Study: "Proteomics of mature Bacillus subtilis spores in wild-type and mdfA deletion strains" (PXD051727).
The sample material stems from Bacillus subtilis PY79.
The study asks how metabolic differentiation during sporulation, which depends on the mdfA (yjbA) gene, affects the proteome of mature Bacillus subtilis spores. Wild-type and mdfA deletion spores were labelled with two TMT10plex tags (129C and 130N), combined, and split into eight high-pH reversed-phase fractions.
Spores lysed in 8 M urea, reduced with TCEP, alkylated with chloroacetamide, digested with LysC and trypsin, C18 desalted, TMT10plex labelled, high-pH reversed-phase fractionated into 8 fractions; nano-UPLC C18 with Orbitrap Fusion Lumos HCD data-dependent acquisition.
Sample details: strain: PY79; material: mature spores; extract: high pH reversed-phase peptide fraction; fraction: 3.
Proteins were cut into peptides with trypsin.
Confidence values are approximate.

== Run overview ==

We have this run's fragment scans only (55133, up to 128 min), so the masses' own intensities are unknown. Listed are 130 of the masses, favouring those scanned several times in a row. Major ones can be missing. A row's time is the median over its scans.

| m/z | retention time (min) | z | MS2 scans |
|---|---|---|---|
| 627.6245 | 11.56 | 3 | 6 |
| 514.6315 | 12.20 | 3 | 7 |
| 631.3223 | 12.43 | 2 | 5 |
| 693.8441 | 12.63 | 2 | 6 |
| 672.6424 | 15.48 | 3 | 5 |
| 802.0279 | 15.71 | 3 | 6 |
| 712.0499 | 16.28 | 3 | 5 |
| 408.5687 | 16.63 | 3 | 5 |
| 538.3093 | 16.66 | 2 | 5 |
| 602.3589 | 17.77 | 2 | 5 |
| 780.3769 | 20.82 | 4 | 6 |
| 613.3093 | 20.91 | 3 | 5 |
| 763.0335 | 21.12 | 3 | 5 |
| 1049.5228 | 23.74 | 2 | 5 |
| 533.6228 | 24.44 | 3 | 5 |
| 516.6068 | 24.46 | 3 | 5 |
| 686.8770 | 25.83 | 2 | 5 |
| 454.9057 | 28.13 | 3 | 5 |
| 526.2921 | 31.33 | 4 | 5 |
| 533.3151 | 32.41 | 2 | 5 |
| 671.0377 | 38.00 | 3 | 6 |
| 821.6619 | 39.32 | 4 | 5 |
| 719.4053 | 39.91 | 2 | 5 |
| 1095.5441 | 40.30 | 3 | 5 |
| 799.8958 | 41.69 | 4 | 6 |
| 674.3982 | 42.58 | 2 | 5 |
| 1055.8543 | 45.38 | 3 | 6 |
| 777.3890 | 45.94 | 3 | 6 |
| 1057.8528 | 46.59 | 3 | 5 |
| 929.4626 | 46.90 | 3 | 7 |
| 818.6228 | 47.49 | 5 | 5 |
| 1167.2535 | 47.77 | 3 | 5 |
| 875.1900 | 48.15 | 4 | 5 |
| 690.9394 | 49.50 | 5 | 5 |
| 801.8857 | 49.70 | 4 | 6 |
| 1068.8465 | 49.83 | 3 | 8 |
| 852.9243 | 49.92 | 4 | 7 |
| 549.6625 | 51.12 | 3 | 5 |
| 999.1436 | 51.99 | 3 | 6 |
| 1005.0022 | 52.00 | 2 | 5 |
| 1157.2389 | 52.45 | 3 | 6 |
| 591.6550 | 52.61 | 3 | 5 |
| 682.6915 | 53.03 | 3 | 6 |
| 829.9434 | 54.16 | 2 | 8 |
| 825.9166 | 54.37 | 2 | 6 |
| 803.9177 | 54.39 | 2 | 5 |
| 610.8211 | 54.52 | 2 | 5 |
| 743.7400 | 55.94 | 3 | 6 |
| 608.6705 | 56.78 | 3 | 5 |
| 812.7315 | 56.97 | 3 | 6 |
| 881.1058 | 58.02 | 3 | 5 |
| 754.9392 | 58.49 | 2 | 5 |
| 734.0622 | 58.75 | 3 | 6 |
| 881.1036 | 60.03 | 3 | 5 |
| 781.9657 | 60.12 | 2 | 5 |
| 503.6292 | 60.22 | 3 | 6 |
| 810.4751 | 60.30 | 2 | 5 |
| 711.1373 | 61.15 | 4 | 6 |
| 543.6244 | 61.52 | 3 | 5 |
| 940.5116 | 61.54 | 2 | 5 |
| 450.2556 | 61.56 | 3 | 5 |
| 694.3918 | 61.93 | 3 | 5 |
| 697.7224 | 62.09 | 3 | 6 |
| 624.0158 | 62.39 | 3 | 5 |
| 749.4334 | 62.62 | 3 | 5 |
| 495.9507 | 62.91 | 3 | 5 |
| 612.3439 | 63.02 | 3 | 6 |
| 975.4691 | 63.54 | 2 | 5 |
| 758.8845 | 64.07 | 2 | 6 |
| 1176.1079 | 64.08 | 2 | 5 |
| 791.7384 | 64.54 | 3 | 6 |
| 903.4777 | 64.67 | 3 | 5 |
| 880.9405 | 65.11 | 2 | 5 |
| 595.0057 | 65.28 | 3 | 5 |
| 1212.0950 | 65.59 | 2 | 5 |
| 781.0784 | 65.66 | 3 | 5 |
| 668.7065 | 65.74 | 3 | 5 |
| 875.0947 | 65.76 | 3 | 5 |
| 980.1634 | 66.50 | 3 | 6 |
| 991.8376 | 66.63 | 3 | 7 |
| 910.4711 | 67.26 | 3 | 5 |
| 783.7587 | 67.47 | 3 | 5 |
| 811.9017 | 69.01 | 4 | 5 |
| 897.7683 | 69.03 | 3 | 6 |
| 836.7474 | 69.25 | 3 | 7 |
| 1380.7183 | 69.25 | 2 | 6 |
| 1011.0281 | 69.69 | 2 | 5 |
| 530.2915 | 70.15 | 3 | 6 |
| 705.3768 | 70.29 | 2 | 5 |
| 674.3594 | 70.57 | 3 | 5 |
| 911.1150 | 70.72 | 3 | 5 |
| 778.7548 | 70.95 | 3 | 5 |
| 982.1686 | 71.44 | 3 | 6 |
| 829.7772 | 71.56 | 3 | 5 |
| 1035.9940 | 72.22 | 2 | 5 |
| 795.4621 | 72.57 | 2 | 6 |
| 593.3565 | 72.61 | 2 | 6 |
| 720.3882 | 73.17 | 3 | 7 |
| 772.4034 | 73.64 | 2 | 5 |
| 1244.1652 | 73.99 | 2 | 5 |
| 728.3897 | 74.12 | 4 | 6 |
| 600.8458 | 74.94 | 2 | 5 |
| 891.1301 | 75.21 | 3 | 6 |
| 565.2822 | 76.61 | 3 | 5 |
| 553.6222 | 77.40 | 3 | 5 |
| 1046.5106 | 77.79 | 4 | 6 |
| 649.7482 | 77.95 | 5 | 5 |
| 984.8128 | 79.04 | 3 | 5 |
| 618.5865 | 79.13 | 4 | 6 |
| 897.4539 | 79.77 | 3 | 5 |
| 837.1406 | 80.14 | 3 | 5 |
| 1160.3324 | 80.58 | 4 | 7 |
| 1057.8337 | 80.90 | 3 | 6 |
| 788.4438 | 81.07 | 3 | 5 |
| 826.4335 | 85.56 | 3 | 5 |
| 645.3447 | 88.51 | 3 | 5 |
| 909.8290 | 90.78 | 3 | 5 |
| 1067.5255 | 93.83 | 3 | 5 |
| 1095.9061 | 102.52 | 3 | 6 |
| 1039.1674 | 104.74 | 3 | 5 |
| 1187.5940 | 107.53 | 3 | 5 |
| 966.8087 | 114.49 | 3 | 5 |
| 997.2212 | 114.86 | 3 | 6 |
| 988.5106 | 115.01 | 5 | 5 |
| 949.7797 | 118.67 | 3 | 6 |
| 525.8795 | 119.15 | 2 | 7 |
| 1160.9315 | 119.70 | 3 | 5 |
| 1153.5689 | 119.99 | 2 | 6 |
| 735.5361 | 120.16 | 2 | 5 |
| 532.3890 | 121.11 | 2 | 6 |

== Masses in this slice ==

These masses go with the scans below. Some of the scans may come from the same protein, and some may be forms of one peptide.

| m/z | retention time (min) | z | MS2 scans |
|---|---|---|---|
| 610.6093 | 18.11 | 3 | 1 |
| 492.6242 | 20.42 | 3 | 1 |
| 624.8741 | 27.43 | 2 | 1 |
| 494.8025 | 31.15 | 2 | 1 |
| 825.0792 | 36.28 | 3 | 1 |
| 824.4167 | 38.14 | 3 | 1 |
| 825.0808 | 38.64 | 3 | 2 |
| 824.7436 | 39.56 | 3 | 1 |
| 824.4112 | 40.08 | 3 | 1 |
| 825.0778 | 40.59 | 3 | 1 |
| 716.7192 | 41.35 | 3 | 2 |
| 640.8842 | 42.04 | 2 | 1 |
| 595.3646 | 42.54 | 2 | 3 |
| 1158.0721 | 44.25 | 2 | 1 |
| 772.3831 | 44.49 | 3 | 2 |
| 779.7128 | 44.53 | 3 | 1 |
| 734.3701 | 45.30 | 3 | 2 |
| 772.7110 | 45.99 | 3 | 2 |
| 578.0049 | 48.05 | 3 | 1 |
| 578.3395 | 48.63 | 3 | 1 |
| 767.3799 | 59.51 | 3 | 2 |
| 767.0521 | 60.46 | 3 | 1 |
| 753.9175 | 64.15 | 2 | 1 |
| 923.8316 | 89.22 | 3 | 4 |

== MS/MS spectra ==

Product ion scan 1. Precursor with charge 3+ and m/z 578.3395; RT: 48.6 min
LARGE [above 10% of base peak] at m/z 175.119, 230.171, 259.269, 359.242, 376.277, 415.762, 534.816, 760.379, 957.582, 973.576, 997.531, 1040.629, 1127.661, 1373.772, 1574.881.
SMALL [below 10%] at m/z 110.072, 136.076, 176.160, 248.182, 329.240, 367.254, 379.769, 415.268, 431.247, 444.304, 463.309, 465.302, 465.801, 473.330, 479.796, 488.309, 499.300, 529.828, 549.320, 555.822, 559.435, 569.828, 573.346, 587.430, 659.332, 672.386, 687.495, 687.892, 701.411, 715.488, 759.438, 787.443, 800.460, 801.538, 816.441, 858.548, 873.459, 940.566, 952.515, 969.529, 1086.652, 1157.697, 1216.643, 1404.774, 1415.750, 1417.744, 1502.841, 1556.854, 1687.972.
Interpreted peaks: 175.119: y1 +R | 359.242: y3 +IA | 759.438: y7 | 329.240: b1 +(tmt)-V | 858.548: b4 +GK(tmt)D | 973.576: b5 +D | 1086.652: b6 +I | 1157.697: b7 +A | 1373.772: b9 +TD | 230.171: tag ion
Putative IDs:
  (tmt)-VGK(tmt)DDIATDIAR selected as M+1 (almost certain)

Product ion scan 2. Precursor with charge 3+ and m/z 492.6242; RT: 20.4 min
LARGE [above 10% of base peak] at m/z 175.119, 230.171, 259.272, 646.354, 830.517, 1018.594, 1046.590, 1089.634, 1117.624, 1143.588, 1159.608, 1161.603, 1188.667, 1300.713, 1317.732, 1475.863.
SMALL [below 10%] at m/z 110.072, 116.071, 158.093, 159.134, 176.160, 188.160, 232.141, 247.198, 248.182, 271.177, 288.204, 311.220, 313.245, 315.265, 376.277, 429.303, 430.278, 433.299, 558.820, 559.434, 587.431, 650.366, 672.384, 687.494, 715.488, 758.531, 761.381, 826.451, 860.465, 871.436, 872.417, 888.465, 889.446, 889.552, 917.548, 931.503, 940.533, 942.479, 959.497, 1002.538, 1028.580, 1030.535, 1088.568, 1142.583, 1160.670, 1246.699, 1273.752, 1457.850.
Interpreted peaks: 175.119: y1 +R | 288.204: y2 +I | 430.278: y4 +AA | 646.354: y6 +SE | 761.381: y7 +D | 889.446: y8 +Q | 587.431: b1 +(tmt)-K(tmt) | 715.488: b2 +Q | 830.517: b3 +D | 917.548: b4 +S | 1046.590: b5 +E | 1117.624: b6 +A | 1188.667: b7 +A | 158.093: y1-NH3 | 271.177: y2-NH3 | 871.436: y8-H2O | 872.417: y8-NH3 | 1028.580: b5-H2O | 559.434: a1 | 687.494: a2 | 889.552: a4 | 1018.594: a5 | 1089.634: a6 | 1160.670: a7 | 1475.863: precursor | 230.171: tag ion
Putative IDs:
  (tmt)-K(tmt)QDSEAAIR (almost certain)

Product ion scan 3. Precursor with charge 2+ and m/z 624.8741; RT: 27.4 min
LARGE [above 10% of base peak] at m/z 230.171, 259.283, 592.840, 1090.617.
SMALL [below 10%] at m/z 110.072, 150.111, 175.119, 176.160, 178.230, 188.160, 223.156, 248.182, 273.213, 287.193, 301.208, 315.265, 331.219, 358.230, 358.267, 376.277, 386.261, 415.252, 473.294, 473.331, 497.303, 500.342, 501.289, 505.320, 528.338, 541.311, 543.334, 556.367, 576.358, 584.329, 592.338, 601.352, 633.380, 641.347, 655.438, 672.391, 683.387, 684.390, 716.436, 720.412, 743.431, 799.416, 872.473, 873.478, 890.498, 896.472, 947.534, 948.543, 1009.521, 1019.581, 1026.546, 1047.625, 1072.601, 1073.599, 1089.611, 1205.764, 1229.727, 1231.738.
Interpreted peaks: 376.277: y1 +K(tmt) | 505.320: y2 +E | 576.358: y3 +A | 633.380: y4 +G | 720.412: y5 +S | 947.534: y8 +GGI | 301.208: b1 +(tmt)-A | 358.230: b2 +G | 415.252: b3 +G | 528.338: b4 +I | 672.391: b6 +SG | 743.431: b7 +A | 872.473: b8 +E | 358.267: y1-H2O | 273.213: a1 | 500.342: a4 | 230.171: tag ion | 873.478: b8 iso1 | 948.543: y8 iso1
Putative IDs:
  (tmt)-AGGISGAEK(tmt) selected as M+1 (highly likely)

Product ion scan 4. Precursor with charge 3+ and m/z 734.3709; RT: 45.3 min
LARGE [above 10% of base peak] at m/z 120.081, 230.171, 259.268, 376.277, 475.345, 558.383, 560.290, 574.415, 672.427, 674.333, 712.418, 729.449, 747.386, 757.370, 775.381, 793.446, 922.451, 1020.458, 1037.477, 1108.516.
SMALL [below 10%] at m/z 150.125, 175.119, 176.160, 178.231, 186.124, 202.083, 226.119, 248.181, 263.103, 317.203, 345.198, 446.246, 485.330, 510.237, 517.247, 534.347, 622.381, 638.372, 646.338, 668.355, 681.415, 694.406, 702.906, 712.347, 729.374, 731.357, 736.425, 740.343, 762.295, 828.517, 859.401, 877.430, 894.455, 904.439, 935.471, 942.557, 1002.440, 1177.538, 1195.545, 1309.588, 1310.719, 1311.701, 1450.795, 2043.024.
Interpreted peaks: 376.277: y1 +K(tmt) | 475.345: y2 +V | 622.381: y3 +M(ox) | 736.425: y4 +N | 793.446: y5 +G | 317.203: b1 +(tmt)-S | 446.246: b2 +E | 560.290: b3 +N | 674.333: b4 +N | 775.381: b5 +T | 922.451: b6 +F | 1037.477: b7 +D | 1108.516: b8 +A | 1195.545: b9 +S | 1309.588: b10 +N | 558.383: y3-CH4SO | 672.427: y4-CH4SO | 729.449: y5-CH4SO | 828.517: y6-CH4SO | 942.557: y7-CH4SO | 757.370: b5-H2O | 904.439: b6-H2O | 1020.458: b7-NH3 | 1177.538: b9-H2O | 646.338: a4 | 747.386: a5 | 894.455: a6 | 202.083: int SN | 263.103: int FD | 120.081: Imm-F | 230.171: tag ion
Putative IDs:
  (tmt)-SENNTFDASNVGNM(ox)VK(tmt) (almost certain)

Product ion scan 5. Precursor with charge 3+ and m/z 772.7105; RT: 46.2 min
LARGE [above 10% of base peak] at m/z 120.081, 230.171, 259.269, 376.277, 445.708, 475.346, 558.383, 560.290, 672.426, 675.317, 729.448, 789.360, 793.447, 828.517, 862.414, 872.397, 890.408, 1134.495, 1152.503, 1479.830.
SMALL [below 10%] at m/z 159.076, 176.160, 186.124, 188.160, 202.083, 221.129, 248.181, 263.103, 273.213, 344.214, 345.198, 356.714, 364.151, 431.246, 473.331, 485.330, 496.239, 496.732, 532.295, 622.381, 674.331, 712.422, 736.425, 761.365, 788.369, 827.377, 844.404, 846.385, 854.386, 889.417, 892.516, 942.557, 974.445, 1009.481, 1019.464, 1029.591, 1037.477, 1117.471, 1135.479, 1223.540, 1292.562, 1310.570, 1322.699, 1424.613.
Compared with scan 4, this peptide measures about 115.02 Da heavier. Recurring here: that scan's y1, y2, y3, y4 and y5. Shifted by that mass: that scan's b3 to 675.317 (b4 here), b4 to 789.360 (b5 here), b5 to 890.408 (b6 here), b6 to 1037.477 (b7 here), b7 to 1152.503 (b8 here).
Interpreted peaks: 376.277: y1 +K(tmt) | 475.346: y2 +V | 622.381: y3 +M(ox) | 736.425: y4 +N | 793.447: y5 +G | 892.516: y6 +V | 344.214: b1 +(tmt)-N | 431.246: b2 +S | 560.290: b3 +E | 675.317: b4 +N(deam) | 789.360: b5 +N | 890.408: b6 +T | 1037.477: b7 +F | 1152.503: b8 +D | 1223.540: b9 +A | 1310.570: b10 +S | 1424.613: b11 +N | 558.383: y3-CH4SO | 672.426: y4-CH4SO | 729.448: y5-CH4SO | 828.517: y6-CH4SO | 942.557: y7-CH4SO | 1029.591: y8-CH4SO | 872.397: b6-H2O | 1019.464: b7-H2O | 1134.495: b8-H2O | 1135.479: b8-NH3 | 1292.562: b10-H2O | 532.295: a3 | 761.365: a5 | 862.414: a6 | 1009.481: a7 | 159.076: int AS | 202.083: int SN | 263.103: int FD | 364.151: int TFD | 120.081: Imm-F | 230.171: tag ion
Putative IDs:
  (tmt)-NSEN(deam)NTFDASNVGNM(ox)VK(tmt) (more likely than not)
  (tmt)-NSENN(deam)TFDASNVGNM(ox)VK(tmt) (less likely)
Localization is not certain.

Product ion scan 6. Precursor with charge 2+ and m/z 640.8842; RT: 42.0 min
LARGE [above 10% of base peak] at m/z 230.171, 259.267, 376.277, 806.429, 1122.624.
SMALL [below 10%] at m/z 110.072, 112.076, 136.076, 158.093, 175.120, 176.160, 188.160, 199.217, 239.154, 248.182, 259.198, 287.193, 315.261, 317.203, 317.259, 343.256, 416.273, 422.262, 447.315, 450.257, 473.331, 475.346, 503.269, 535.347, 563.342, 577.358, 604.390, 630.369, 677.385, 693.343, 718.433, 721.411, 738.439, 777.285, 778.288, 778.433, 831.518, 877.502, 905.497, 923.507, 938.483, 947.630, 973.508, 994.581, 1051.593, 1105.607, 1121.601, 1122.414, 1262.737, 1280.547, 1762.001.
Interpreted peaks: 376.277: y1 +K(tmt) | 475.346: y2 +V | 604.390: y3 +E | 718.433: y4 +N | 831.518: y5 +I | 994.581: y6 +Y | 287.193: b1 +(tmt)-G | 450.257: b2 +Y | 563.342: b3 +I | 677.385: b4 +N | 806.429: b5 +E | 905.497: b6 +V | 259.198: a1 | 422.262: a2 | 535.347: a3 | 778.433: a5 | 877.502: a6 | 136.076: Imm-Y | 230.171: tag ion
Putative IDs:
  (tmt)-GYINEVK(tmt) (almost certain)

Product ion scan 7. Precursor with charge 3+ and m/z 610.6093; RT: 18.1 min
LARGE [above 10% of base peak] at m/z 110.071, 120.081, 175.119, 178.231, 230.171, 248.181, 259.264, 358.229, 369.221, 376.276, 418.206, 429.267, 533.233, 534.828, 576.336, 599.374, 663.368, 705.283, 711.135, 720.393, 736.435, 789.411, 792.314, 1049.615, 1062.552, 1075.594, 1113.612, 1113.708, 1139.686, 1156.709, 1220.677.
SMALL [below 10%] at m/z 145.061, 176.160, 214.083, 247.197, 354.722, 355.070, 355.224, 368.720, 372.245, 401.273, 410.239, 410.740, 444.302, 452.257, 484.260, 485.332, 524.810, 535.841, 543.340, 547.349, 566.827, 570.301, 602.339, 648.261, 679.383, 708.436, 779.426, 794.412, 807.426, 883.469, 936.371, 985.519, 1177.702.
Interpreted peaks: 175.119: y1 +R | 418.206: y3 +QD | 533.233: y4 +N(deam) | 648.261: y5 +D | 705.283: y6 +G | 792.314: y7 +S | 936.371: y9 +GS | 358.229: b1 +(tmt)-Q | 429.267: b2 +A | 576.336: b3 +F | 663.368: b4 +S | 720.393: b5 +G | 807.426: b6 +S | 789.411: b6-H2O | 401.273: a2 | 779.426: a6 | 120.081: Imm-F | 230.171: tag ion
Putative IDs:
  (tmt)-QAFSGSSGSSGDN(deam)QDR (almost certain)

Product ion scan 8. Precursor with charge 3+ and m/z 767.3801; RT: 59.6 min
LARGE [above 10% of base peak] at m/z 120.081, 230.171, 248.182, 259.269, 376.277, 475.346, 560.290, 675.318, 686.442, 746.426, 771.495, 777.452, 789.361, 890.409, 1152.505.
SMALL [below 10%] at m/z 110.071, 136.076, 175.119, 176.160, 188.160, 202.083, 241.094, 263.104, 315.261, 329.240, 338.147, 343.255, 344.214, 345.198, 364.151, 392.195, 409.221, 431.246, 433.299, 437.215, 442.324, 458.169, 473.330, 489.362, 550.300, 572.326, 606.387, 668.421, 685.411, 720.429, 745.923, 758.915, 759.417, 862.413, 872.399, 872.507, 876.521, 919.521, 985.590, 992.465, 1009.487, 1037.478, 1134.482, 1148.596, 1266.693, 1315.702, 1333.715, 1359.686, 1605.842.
Interpreted peaks: 376.277: y1 +K(tmt) | 475.346: y2 +V | 606.387: y3 +M | 720.429: y4 +N | 777.452: y5 +G | 876.521: y6 +V | 344.214: b1 +(tmt)-N | 431.246: b2 +S | 560.290: b3 +E | 675.318: b4 +N(deam) | 789.361: b5 +N | 890.409: b6 +T | 1037.478: b7 +F | 1152.505: b8 +D | 862.413: y14-NH3++ | 872.399: b6-H2O | 1009.487: a7 | 364.151: int TFD | 120.081: Imm-F | 230.171: tag ion
Putative IDs:
  (tmt)-NSEN(deam)NTFDASNVGNMVK(tmt) (highly likely)

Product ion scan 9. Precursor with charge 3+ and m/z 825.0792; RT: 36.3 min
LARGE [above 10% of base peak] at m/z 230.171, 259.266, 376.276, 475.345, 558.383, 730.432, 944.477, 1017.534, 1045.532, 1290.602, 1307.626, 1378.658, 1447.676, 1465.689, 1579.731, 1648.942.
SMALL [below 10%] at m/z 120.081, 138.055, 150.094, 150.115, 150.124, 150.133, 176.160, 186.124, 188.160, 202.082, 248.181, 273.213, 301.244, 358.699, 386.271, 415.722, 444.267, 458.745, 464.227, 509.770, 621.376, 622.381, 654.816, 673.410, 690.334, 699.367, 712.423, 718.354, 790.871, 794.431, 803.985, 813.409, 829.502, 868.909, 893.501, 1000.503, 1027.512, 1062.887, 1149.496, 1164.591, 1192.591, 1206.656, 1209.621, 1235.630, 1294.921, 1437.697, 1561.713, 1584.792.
Interpreted peaks: 376.276: y1 +K(tmt) | 475.345: y2 +V | 622.381: y3 +M(ox) | 794.431: y5 +GN(deam) | 893.501: y6 +V | 386.271: b1 +(tmt)-R | 358.699: b4++ +NSE | 415.722: b5++ +N | 944.477: b6 +N | 1045.532: b7 +T | 1192.591: b8 +F | 1307.626: b9 +D | 1378.658: b10 +A | 1465.689: b11 +S | 1579.731: b12 +N | 558.383: y3-CH4SO | 673.410: y4-CH4SO | 730.432: y5-CH4SO | 829.502: y6-CH4SO | 699.367: b4-NH3 | 813.409: b5-NH3 | 464.227: b6-NH3++ | 1027.512: b7-H2O | 1290.602: b9-NH3 | 1447.676: b11-H2O | 1561.713: b12-H2O | 1017.534: a7 | 1164.591: a8 | 1437.697: a11 | 202.082: int NS | 120.081: Imm-F | 230.171: tag ion
Putative IDs:
  (tmt)-RNSENNTFDASNVGN(deam)M(ox)VK(tmt) selected as M+1 (highly likely)

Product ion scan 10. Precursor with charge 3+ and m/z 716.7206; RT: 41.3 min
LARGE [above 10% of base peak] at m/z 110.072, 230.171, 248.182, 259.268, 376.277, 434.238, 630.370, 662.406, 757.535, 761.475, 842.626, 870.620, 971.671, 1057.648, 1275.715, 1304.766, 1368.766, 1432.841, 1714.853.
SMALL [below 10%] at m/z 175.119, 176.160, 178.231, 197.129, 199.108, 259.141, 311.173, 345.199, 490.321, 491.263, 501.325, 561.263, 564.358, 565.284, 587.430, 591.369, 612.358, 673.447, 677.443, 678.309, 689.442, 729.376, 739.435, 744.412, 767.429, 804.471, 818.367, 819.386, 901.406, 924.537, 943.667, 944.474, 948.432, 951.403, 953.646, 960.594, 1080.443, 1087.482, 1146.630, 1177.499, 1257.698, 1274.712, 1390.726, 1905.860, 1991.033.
Interpreted peaks: 175.119: y1 +R | 434.238: y4 +GTT | 678.309: y6 +ED | 951.403: y9 +ASD | 1080.443: y10 +E | 1177.499: y11 +P | 587.430: b1 +(tmt)-K(tmt) | 757.535: b3 +LG | 870.620: b4 +I | 971.671: b5 +T | 259.141: y2-NH3 | 842.626: a4 | 943.667: a5 | 230.171: tag ion
Putative IDs:
  (tmt)-K(tmt)LGITPEASDEDGTTR (highly likely)

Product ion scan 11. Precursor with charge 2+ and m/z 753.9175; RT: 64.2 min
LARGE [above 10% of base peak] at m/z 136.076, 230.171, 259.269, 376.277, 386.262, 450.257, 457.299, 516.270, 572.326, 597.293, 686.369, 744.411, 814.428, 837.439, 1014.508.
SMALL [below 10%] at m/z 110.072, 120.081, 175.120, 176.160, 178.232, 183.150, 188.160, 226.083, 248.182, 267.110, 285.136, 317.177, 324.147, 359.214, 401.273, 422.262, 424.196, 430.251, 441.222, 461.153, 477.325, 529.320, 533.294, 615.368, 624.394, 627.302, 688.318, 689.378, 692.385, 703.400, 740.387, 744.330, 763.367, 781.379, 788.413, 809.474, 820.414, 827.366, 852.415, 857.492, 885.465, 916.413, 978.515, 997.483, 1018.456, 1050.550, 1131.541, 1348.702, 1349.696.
Interpreted peaks: 376.277: y1 +K(tmt) | 978.515: y5 | 359.214: b1 +(tmt)-E | 430.251: b2 +A | 529.320: b3 +V | 692.385: b4 +Y | 120.081: Imm-F | 136.076: Imm-Y | 230.171: tag ion
Putative IDs:
  (tmt)-EAVYFYEK(tmt) (highly likely)
Probably co-isolated: (tmt)-GYM(ox)M(ox)TAYENVPLWHER/3 at m/z 753.36, with 175.120: y1 | 441.222: y3 | 450.257: b2 | 597.293: b3 | 627.302: y4 | 740.387: y5 | 744.330: b4 | 837.439: y6 | 916.413: b6 | 1050.550: y8

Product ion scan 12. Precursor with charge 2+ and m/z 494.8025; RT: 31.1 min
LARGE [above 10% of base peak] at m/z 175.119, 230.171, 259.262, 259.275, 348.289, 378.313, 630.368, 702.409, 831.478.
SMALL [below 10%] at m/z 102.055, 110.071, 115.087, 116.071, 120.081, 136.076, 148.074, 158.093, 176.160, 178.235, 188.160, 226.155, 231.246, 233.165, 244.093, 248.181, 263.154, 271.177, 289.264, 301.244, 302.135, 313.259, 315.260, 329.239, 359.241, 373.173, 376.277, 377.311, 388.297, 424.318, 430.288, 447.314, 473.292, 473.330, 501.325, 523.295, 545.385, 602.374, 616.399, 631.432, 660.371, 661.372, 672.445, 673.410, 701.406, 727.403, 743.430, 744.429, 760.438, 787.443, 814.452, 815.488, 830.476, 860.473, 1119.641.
Interpreted peaks: 175.119: y1 +R | 359.241: y3 +AL | 660.371: y6 +TAE | 329.239: b1 +(tmt)-V | 430.288: b2 +T | 501.325: b3 +A | 630.368: b4 +E | 701.406: b5 +A | 158.093: y1-NH3 | 271.177: y2-NH3 | 301.244: a1 | 473.330: a3 | 602.374: a4 | 673.410: a5 | 102.055: Imm-E | 230.171: tag ion
Putative IDs:
  (tmt)-VTAEALR (almost certain)

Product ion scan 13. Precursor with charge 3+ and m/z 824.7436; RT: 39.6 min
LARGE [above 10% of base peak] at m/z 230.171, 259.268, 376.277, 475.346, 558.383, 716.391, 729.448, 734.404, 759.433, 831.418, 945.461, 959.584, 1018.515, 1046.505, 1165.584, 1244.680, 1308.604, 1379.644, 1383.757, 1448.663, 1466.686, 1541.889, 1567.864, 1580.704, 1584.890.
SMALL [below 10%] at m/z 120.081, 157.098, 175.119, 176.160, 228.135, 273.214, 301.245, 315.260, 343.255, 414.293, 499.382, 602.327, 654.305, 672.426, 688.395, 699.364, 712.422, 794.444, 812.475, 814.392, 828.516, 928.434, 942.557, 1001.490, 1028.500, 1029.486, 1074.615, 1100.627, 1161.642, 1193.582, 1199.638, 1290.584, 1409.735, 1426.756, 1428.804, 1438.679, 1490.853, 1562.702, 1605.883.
Against scan 4, this peptide measures about 271.12 Da heavier. Recurring here: that scan's y1 and y2. Shifted by that mass: scan 4's b3 to 831.418 (b5 here), b4 to 945.461 (b6 here), b5 to 1046.505 (b7 here), b6 to 1193.582 (b8 here), b7 to 1308.604 (b9 here).
Interpreted peaks: 376.277: y1 +K(tmt) | 475.346: y2 +V | 716.391: b4 | 831.418: b5 +N(deam) | 945.461: b6 +N | 1046.505: b7 +T | 1193.582: b8 +F | 1308.604: b9 +D | 1379.644: b10 +A | 1466.686: b11 +S | 1580.704: b12 +N | 558.383: y3-CH4SO | 672.426: y4-CH4SO | 729.448: y5-CH4SO | 828.516: y6-CH4SO | 942.557: y7-CH4SO | 1100.627: y9-CH4SO | 699.364: b4-NH3 | 814.392: b5-NH3 | 928.434: b6-NH3 | 1028.500: b7-H2O | 1029.486: b7-NH3 | 1290.584: b9-H2O | 1448.663: b11-H2O | 1562.702: b12-H2O | 688.395: a4 | 1018.515: a7 | 1165.584: a8 | 1438.679: a11 | 157.098: int VG | 120.081: Imm-F | 230.171: tag ion
Putative IDs:
  (tmt)-RNSEN(deam)NTFDASNVGNM(ox)VK(tmt) (highly likely)

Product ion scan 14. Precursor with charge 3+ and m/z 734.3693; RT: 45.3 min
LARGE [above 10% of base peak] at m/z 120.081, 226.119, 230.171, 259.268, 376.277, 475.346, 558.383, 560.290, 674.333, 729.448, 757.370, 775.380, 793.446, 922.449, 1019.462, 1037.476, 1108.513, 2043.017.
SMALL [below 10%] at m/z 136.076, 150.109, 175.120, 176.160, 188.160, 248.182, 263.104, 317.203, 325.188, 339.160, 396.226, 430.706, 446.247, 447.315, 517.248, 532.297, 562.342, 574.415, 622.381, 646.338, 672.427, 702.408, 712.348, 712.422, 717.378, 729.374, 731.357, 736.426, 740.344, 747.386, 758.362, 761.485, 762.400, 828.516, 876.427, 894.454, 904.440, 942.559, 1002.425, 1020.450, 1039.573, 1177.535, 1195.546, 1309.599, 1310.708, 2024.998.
Same precursor as scan 4 and at about the same time. Shared peaks include that scan's b8, b9, b10, y1, y2, y3, y4 and y5.
Interpreted peaks: 376.277: y1 +K(tmt) | 475.346: y2 +V | 622.381: y3 +M(ox) | 736.426: y4 +N | 793.446: y5 +G | 317.203: b1 +(tmt)-S | 446.247: b2 +E | 560.290: b3 +N | 674.333: b4 +N | 775.380: b5 +T | 922.449: b6 +F | 1037.476: b7 +D | 1108.513: b8 +A | 1195.546: b9 +S | 1309.599: b10 +N | 558.383: y3-CH4SO | 672.427: y4-CH4SO | 729.448: y5-CH4SO | 828.516: y6-CH4SO | 942.559: y7-CH4SO | 757.370: b5-H2O | 758.362: b5-NH3 | 904.440: b6-H2O | 1019.462: b7-H2O | 1020.450: b7-NH3 | 1177.535: b9-H2O | 532.297: a3 | 646.338: a4 | 747.386: a5 | 894.454: a6 | 263.104: int FD | 120.081: Imm-F | 230.171: tag ion
Putative IDs:
  (tmt)-SENNTFDASNVGNM(ox)VK(tmt) (almost certain)

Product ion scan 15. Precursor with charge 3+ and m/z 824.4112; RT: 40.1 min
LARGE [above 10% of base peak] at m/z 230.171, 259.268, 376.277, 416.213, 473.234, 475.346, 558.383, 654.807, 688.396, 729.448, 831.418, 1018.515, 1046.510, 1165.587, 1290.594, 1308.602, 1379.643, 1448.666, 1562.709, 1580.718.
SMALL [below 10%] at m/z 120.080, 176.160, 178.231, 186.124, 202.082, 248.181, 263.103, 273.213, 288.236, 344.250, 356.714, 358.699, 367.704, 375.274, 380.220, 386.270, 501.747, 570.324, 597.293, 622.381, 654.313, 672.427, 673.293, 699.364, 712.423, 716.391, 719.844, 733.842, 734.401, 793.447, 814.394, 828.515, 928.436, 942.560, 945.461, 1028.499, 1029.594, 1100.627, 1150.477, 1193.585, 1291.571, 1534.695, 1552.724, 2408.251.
Compared with scan 13, the neutral mass is about 1.00 Da lighter. The peaks in common include scan 13's b4, y1 and y2.
Interpreted peaks: 376.277: y1 +K(tmt) | 475.346: y2 +V | 622.381: y3 +M(ox) | 793.447: y5 +GN | 386.270: b1 +(tmt)-R | 716.391: b4 +NSE | 358.699: b4++ | 654.313: b9++ | 558.383: y3-CH4SO | 672.427: y4-CH4SO | 729.448: y5-CH4SO | 828.515: y6-CH4SO | 942.560: y7-CH4SO | 1029.594: y8-CH4SO | 1100.627: y9-CH4SO | 570.324: b3-NH3 | 699.364: b4-NH3 | 1028.499: b7-NH3 | 1290.594: b9-NH3 | 1448.666: b11-NH3 | 1562.709: b12-NH3 | 688.396: a4 | 120.080: Imm-F | 230.171: tag ion
Putative IDs:
  (tmt)-RNSENNTFDASNVGNM(ox)VK(tmt) (highly likely)

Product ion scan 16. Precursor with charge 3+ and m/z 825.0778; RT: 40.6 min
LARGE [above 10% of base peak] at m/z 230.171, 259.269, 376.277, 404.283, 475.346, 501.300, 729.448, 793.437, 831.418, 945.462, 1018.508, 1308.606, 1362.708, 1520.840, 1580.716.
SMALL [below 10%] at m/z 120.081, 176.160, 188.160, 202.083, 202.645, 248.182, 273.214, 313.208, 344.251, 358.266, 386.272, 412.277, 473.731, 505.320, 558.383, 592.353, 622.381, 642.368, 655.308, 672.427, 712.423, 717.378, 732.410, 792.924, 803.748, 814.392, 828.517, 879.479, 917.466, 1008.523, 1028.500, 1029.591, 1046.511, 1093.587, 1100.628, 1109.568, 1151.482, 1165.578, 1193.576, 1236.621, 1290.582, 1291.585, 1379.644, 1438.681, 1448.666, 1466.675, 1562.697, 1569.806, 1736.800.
Interpreted peaks: 376.277: y1 +K(tmt) | 475.346: y2 +V | 622.381: y3 +M(ox) | 1093.587: y8 | 386.272: b1 +(tmt)-R | 501.300: b2 +N(deam) | 717.378: b4 +SE | 831.418: b5 +N | 945.462: b6 +N | 1046.511: b7 +T | 1193.576: b8 +F | 1308.606: b9 +D | 1379.644: b10 +A | 1466.675: b11 +S | 1580.716: b12 +N | 1736.800: b14 +VG | 358.266: y1-H2O | 558.383: y3-CH4SO | 672.427: y4-CH4SO | 729.448: y5-CH4SO | 828.517: y6-CH4SO | 1029.591: y8-CH4SO | 1100.628: y9-CH4SO | 814.392: b5-NH3 | 1028.500: b7-H2O | 1291.585: b9-NH3 | 1448.666: b11-H2O | 1562.697: b12-H2O | 917.466: a6 | 1018.508: a7 | 1165.578: a8 | 1438.681: a11 | 1236.621: precursor++ | 120.081: Imm-F | 230.171: tag ion
Putative IDs:
  (tmt)-RN(deam)SENNTFDASNVGNM(ox)VK(tmt) selected as M+1 (highly likely)

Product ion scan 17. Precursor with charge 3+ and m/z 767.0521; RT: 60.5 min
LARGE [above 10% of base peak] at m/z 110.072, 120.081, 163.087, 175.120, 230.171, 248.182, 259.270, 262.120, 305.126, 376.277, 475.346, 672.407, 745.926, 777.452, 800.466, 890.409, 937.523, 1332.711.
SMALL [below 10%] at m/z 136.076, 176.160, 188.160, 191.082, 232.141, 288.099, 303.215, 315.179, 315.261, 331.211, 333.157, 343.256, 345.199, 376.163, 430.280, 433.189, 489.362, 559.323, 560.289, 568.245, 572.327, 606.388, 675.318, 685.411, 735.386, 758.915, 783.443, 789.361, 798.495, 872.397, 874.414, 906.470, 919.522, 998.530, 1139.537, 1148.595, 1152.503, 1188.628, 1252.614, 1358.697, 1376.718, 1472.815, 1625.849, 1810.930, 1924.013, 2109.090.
Relative to scan 8, the neutral mass is about 0.98 Da lighter. The peaks in common include that scan's b3, y1, y2, y3 and y5.
Interpreted peaks: 376.277: y1 +K(tmt) | 475.346: y2 +V | 606.388: y3 +M | 777.452: y5 +GN | 560.289: b3 +(tmt)-NSE | 872.397: b6-NH3 | 120.081: Imm-F | 230.171: tag ion
Putative IDs:
  (tmt)-NSENNTFDASNVGNMVK(tmt) (highly likely)

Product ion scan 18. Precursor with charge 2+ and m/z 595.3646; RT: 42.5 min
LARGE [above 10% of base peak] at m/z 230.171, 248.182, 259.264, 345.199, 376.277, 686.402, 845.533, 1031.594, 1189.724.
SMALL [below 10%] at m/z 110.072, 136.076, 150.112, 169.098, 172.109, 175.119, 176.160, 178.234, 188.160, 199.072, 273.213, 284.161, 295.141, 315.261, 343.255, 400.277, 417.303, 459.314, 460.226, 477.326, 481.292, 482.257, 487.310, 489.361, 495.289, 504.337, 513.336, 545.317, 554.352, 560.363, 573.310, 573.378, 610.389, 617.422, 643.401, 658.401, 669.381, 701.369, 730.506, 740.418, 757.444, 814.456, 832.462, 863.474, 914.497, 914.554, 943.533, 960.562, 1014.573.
Interpreted peaks: 376.277: y1 +K(tmt) | 489.361: y2 +L | 617.422: y4 +AG | 730.506: y5 +L | 845.533: y6 +D | 345.199: b1 +(tmt)-D | 460.226: b2 +D | 573.310: b3 +L | 701.369: b5 +AG | 814.456: b6 +L | 545.317: a3 | 1189.724: precursor | 230.171: tag ion
Putative IDs:
  (tmt)-DDLAGLK(tmt) (almost certain)

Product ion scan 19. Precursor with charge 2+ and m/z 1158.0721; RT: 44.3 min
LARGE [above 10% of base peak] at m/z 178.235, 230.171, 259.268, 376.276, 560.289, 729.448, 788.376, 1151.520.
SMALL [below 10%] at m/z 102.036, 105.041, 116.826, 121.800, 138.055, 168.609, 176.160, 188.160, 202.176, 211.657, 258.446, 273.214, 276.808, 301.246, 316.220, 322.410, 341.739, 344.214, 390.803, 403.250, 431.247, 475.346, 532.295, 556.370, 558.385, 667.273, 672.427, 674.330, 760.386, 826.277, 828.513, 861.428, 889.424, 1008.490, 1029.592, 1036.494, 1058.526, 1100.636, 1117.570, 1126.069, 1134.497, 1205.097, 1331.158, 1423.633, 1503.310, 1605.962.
Against scan 17, this peptide measures about 16.00 Da heavier. The peaks in common include scan 17's b3, y1 and y2.
Interpreted peaks: 376.276: y1 +K(tmt) | 475.346: y2 +V | 344.214: b1 +(tmt)-N | 431.247: b2 +S | 560.289: b3 +E | 674.330: b4 +N | 788.376: b5 +N | 889.424: b6 +T | 1036.494: b7 +F | 1151.520: b8 +D | 1423.633: b11 +ASN | 558.385: y3-CH4SO | 672.427: y4-CH4SO | 729.448: y5-CH4SO | 828.513: y6-CH4SO | 1029.592: y8-CH4SO | 1100.636: y9-CH4SO | 1134.497: b8-NH3 | 316.220: a1 | 403.250: a2 | 532.295: a3 | 760.386: a5 | 861.428: a6 | 1126.069: precursor-CH4SO++ | 230.171: tag ion
Putative IDs:
  (tmt)-NSENNTFDASNVGNM(ox)VK(tmt) (almost certain)

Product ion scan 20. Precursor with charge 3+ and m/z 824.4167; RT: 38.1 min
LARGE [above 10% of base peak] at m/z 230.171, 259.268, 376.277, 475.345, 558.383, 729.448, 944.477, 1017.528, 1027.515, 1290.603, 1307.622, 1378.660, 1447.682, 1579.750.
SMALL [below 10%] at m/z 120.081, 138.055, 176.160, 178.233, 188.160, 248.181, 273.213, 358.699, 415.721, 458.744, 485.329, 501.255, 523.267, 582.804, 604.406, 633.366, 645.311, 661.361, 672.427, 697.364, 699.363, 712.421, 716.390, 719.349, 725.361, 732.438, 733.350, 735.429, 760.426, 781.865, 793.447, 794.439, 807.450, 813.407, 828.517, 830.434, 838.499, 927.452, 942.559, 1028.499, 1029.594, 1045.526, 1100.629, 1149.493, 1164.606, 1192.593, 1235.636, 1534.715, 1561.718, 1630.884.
Same precursor as scan 15, but 2 min earlier. Shared peaks include that scan's b4, b4++, y1, y2 and y5.
Interpreted peaks: 376.277: y1 +K(tmt) | 475.345: y2 +V | 793.447: y5 +GNM(ox) | 716.390: b4 | 358.699: b4++ | 830.434: b5 +N | 415.721: b5++ | 944.477: b6 +N | 1045.526: b7 +T | 523.267: b7++ | 1192.593: b8 +F | 1307.622: b9 +D | 1378.660: b10 +A | 733.350: b11++ +S | 558.383: y3-CH4SO | 672.427: y4-CH4SO | 729.448: y5-CH4SO | 828.517: y6-CH4SO | 942.559: y7-CH4SO | 1029.594: y8-CH4SO | 1100.629: y9-CH4SO | 699.363: b4-NH3 | 813.407: b5-NH3 | 927.452: b6-NH3 | 1027.515: b7-H2O | 1028.499: b7-NH3 | 1290.603: b9-NH3 | 645.311: b9-H2O++ | 1447.682: b11-H2O | 1561.718: b12-H2O | 781.865: b12-NH3++ | 1017.528: a7 | 1164.606: a8 | 120.081: Imm-F | 230.171: tag ion
Putative IDs:
  (tmt)-RNSENNTFDASNVGNM(ox)VK(tmt) (almost certain)

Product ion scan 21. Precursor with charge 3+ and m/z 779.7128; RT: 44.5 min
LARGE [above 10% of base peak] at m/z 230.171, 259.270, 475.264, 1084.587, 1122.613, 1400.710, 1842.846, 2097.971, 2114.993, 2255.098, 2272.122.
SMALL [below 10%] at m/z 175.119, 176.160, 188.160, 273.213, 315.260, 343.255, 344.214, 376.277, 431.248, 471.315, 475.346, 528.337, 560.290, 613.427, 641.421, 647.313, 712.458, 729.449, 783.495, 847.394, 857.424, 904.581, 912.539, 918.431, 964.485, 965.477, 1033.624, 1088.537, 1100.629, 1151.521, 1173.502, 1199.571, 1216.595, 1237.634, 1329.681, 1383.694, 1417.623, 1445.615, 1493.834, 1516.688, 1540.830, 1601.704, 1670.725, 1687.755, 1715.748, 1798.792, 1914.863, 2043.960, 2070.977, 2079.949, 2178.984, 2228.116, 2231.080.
Interpreted peaks: 376.277: y1 +K(tmt) | 475.346: y2 +V | 344.214: b1 +(tmt)-N | 431.248: b2 +S | 560.290: b3 +E | 1173.502: b8 | 1445.615: b11 +ASN | 1601.704: b13 +VG | 1715.748: b14 +N | 729.449: y5-CH4SO | 1100.629: y9-CH4SO | 1237.634: y10-CH4SO | 1798.792: b15-CH4SO | 1417.623: a11 | 1687.755: a14 | 230.171: tag ion
Putative IDs:
  (tmt)-NSENNTFDASNVGNM(ox)VK(tmt) plus a sodium ion in place of a proton (+21.982 Da), site not determined (about even)

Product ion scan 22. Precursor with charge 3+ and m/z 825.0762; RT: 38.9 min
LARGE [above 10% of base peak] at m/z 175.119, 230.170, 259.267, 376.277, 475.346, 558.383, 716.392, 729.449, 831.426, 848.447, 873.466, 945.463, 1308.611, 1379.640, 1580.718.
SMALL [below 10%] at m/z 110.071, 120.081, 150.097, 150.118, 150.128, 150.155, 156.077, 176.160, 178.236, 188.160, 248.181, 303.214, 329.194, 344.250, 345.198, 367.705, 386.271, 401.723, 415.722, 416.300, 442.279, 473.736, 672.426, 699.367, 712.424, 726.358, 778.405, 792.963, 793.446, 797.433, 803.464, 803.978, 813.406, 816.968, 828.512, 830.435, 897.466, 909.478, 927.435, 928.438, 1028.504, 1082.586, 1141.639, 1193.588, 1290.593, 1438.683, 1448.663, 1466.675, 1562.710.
Interpreted peaks: 376.277: y1 +K(tmt) | 475.346: y2 +V | 793.446: y5 +GNM(ox) | 386.271: b1 +(tmt)-R | 716.392: b4 +NSE | 830.435: b5 +N | 415.722: b5++ | 945.463: b6 +N(deam) | 1193.588: b8 +TF | 1308.611: b9 +D | 1379.640: b10 +A | 1466.675: b11 +S | 1580.718: b12 +N | 558.383: y3-CH4SO | 672.426: y4-CH4SO | 729.449: y5-CH4SO | 828.512: y6-CH4SO | 699.367: b4-NH3 | 813.406: b5-NH3 | 928.438: b6-NH3 | 1028.504: b7-H2O | 1290.593: b9-H2O | 1448.663: b11-H2O | 1562.710: b12-H2O | 1438.683: a11 | 120.081: Imm-F | 230.170: tag ion
Putative IDs:
  (tmt)-RNSENN(deam)TFDASNVGNM(ox)VK(tmt) selected as M+1 (highly likely)

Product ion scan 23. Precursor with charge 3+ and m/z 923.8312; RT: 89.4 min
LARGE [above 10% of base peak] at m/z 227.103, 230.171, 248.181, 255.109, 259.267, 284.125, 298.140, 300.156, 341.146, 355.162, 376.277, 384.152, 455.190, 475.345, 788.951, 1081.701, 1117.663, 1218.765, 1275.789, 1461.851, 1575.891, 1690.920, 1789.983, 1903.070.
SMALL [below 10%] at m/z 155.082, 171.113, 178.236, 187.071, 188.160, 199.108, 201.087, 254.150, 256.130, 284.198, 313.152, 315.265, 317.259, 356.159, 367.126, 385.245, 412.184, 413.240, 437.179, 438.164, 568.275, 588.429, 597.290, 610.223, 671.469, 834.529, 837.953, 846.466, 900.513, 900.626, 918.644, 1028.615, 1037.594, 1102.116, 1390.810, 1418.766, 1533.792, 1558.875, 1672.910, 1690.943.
Interpreted peaks: no assignments
Putative IDs: unidentified

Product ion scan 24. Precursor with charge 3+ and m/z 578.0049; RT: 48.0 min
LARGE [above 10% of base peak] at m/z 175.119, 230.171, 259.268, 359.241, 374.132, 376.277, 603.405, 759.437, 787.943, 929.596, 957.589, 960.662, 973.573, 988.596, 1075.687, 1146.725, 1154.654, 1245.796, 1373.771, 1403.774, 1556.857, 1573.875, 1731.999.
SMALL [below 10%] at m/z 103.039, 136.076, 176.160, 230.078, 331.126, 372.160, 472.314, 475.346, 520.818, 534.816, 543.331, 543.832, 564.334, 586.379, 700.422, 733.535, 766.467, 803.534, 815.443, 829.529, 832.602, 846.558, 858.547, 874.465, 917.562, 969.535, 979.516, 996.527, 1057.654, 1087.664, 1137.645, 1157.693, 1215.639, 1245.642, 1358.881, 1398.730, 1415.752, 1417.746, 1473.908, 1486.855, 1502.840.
Interpreted peaks: 175.119: y1 +R | 359.241: y3 +IA | 759.437: y7 | 874.465: y8 +D | 1403.774: y11 +GK(tmt)D | 858.547: b4 | 973.573: b5 +D | 543.832: b6++ +I | 1157.693: b7 +A | 1373.771: b9 +TD | 1486.855: b10 +I | 1731.999: precursor | 230.171: tag ion
Putative IDs:
  (tmt)-VGK(tmt)DDIATDIAR (almost certain)

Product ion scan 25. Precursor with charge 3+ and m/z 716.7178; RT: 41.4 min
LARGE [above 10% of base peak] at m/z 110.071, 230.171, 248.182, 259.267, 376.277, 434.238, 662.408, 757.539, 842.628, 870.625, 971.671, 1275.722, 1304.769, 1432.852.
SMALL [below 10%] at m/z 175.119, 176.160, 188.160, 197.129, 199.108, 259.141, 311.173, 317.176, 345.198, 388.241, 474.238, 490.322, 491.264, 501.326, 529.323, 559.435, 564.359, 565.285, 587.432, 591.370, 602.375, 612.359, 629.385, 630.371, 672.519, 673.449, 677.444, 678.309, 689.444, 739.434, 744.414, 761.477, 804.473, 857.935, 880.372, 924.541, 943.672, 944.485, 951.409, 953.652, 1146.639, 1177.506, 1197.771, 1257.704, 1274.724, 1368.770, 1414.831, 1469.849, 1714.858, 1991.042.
The same precursor as scan 10 and at about the same time. Recurring here: scan 10's b3, b4, b5, y1, y4, y6, y9 and y11.
Interpreted peaks: 175.119: y1 +R | 434.238: y4 +GTT | 678.309: y6 +ED | 880.372: y8 +SD | 951.409: y9 +A | 1177.506: y11 +PE | 587.432: b1 +(tmt)-K(tmt) | 757.539: b3 +LG | 870.625: b4 +I | 971.671: b5 +T | 1197.771: b7 +PE | 259.141: y2-NH3 | 559.435: a1 | 672.519: a2 | 842.628: a4 | 943.672: a5 | 230.171: tag ion
Putative IDs:
  (tmt)-K(tmt)LGITPEASDEDGTTR (highly likely)

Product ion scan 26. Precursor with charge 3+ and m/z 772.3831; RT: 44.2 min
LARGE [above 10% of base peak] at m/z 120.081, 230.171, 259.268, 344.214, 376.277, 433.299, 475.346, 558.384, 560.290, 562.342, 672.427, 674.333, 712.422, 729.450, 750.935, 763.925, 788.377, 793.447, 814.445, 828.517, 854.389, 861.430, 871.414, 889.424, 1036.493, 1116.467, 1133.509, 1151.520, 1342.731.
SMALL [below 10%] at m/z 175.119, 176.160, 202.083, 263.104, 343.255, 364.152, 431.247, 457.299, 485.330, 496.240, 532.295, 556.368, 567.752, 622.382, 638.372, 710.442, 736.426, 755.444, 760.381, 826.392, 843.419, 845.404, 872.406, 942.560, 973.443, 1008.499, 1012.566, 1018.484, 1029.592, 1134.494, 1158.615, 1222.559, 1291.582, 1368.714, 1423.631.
Same neutral mass as scan 19, in a different charge state and at about the same time. Recurring here: that scan's b4, b5, b6, b7, b8, b11, y1 and y2.
Interpreted peaks: 376.277: y1 +K(tmt) | 475.346: y2 +V | 622.382: y3 +M(ox) | 736.426: y4 +N | 793.447: y5 +G | 344.214: b1 +(tmt)-N | 431.247: b2 +S | 560.290: b3 +E | 674.333: b4 +N | 788.377: b5 +N | 889.424: b6 +T | 1036.493: b7 +F | 1151.520: b8 +D | 1222.559: b9 +A | 1423.631: b11 +SN | 558.384: y3-CH4SO | 672.427: y4-CH4SO | 729.450: y5-CH4SO | 828.517: y6-CH4SO | 942.560: y7-CH4SO | 1029.592: y8-CH4SO | 871.414: b6-H2O | 872.406: b6-NH3 | 1018.484: b7-H2O | 1133.509: b8-H2O | 1134.494: b8-NH3 | 1291.582: b10-H2O | 532.295: a3 | 760.381: a5 | 861.430: a6 | 1008.499: a7 | 202.083: int SN | 263.104: int FD | 364.152: int TFD | 120.081: Imm-F | 230.171: tag ion
Putative IDs:
  (tmt)-NSENNTFDASNVGNM(ox)VK(tmt) (almost certain)

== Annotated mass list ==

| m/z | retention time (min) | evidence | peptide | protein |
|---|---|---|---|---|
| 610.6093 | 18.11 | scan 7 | (tmt)-QAFSGSSGSSGDN(deam)QDR | yhcM |
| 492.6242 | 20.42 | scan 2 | (tmt)-K(tmt)QDSEAAIR | rapB |
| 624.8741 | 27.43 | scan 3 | (tmt)-AGGISGAEK(tmt) selected as M+1 | ykfB |
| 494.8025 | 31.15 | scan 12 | (tmt)-VTAEALR | yjjA |
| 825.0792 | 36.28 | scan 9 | (tmt)-RNSENNTFDASNVGN(deam)M(ox)VK(tmt) selected as M+1 | yhcM |
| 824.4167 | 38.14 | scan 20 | (tmt)-RNSENNTFDASNVGNM(ox)VK(tmt) | yhcM |
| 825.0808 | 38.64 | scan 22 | (tmt)-RNSENN(deam)TFDASNVGNM(ox)VK(tmt) selected as M+1 | yhcM |
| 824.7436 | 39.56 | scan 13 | (tmt)-RNSEN(deam)NTFDASNVGNM(ox)VK(tmt) | yhcM |
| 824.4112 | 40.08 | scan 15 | (tmt)-RNSENNTFDASNVGNM(ox)VK(tmt) | yhcM |
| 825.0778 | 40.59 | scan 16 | (tmt)-RN(deam)SENNTFDASNVGNM(ox)VK(tmt) selected as M+1 | yhcM |
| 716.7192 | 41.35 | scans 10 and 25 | (tmt)-K(tmt)LGITPEASDEDGTTR | yjjA |
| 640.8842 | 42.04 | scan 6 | (tmt)-GYINEVK(tmt) | yjjA |
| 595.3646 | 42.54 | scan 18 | (tmt)-DDLAGLK(tmt) | ykfB |
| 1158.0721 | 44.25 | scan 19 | (tmt)-NSENNTFDASNVGNM(ox)VK(tmt) | yhcM |
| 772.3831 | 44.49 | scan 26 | (tmt)-NSENNTFDASNVGNM(ox)VK(tmt) | yhcM |
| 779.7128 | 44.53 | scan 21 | (tmt)-NSENNTFDASNVGNM(ox)VK(tmt) plus a sodium ion in place of a proton (+21.982 Da), site not determined (only a guess) | yhcM, if the peptide is right |
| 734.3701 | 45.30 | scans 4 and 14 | (tmt)-SENNTFDASNVGNM(ox)VK(tmt) | yhcM |
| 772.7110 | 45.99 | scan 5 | (tmt)-NSEN(deam)NTFDASNVGNM(ox)VK(tmt) (site uncertain) | yhcM |
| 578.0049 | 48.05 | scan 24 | (tmt)-VGK(tmt)DDIATDIAR | ykfB |
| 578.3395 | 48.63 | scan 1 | (tmt)-VGK(tmt)DDIATDIAR selected as M+1 | ykfB |
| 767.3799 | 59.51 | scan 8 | (tmt)-NSEN(deam)NTFDASNVGNMVK(tmt) | yhcM |
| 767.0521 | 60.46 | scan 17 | (tmt)-NSENNTFDASNVGNMVK(tmt) | yhcM |
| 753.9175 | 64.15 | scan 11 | (tmt)-EAVYFYEK(tmt) | rapB |
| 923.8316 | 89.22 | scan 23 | unlabelled | - |

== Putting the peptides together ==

- Scans 1, 3, 18 and 24: 3 peptides of L-Ala-D/L-Glu epimerase (ykfB, O34508). These scans cover residues 163-174, 225-231 and 272-280 of its 366 residues.
- Scans 2 and 11: 2 peptides of Response regulator aspartate phosphatase B (rapB, P70962). These scans cover residues 273-281 and 353-360 of its 377 residues.
- Scans 4, 5, 7, 8, 9, 13, 14, 15, 16, 17, 19, 20, 22 and 26: 4 peptides of Uncharacterized protein YhcM (yhcM, P54597). These scans cover residues 44-77 of its 151 residues. Scan 21 may belong here too.
- Scans 6, 10, 12 and 25: 3 peptides of Uncharacterized protein YjjA (yjjA, O34394). These scans cover residues 109-124, 213-219 and 234-240 of its 270 residues.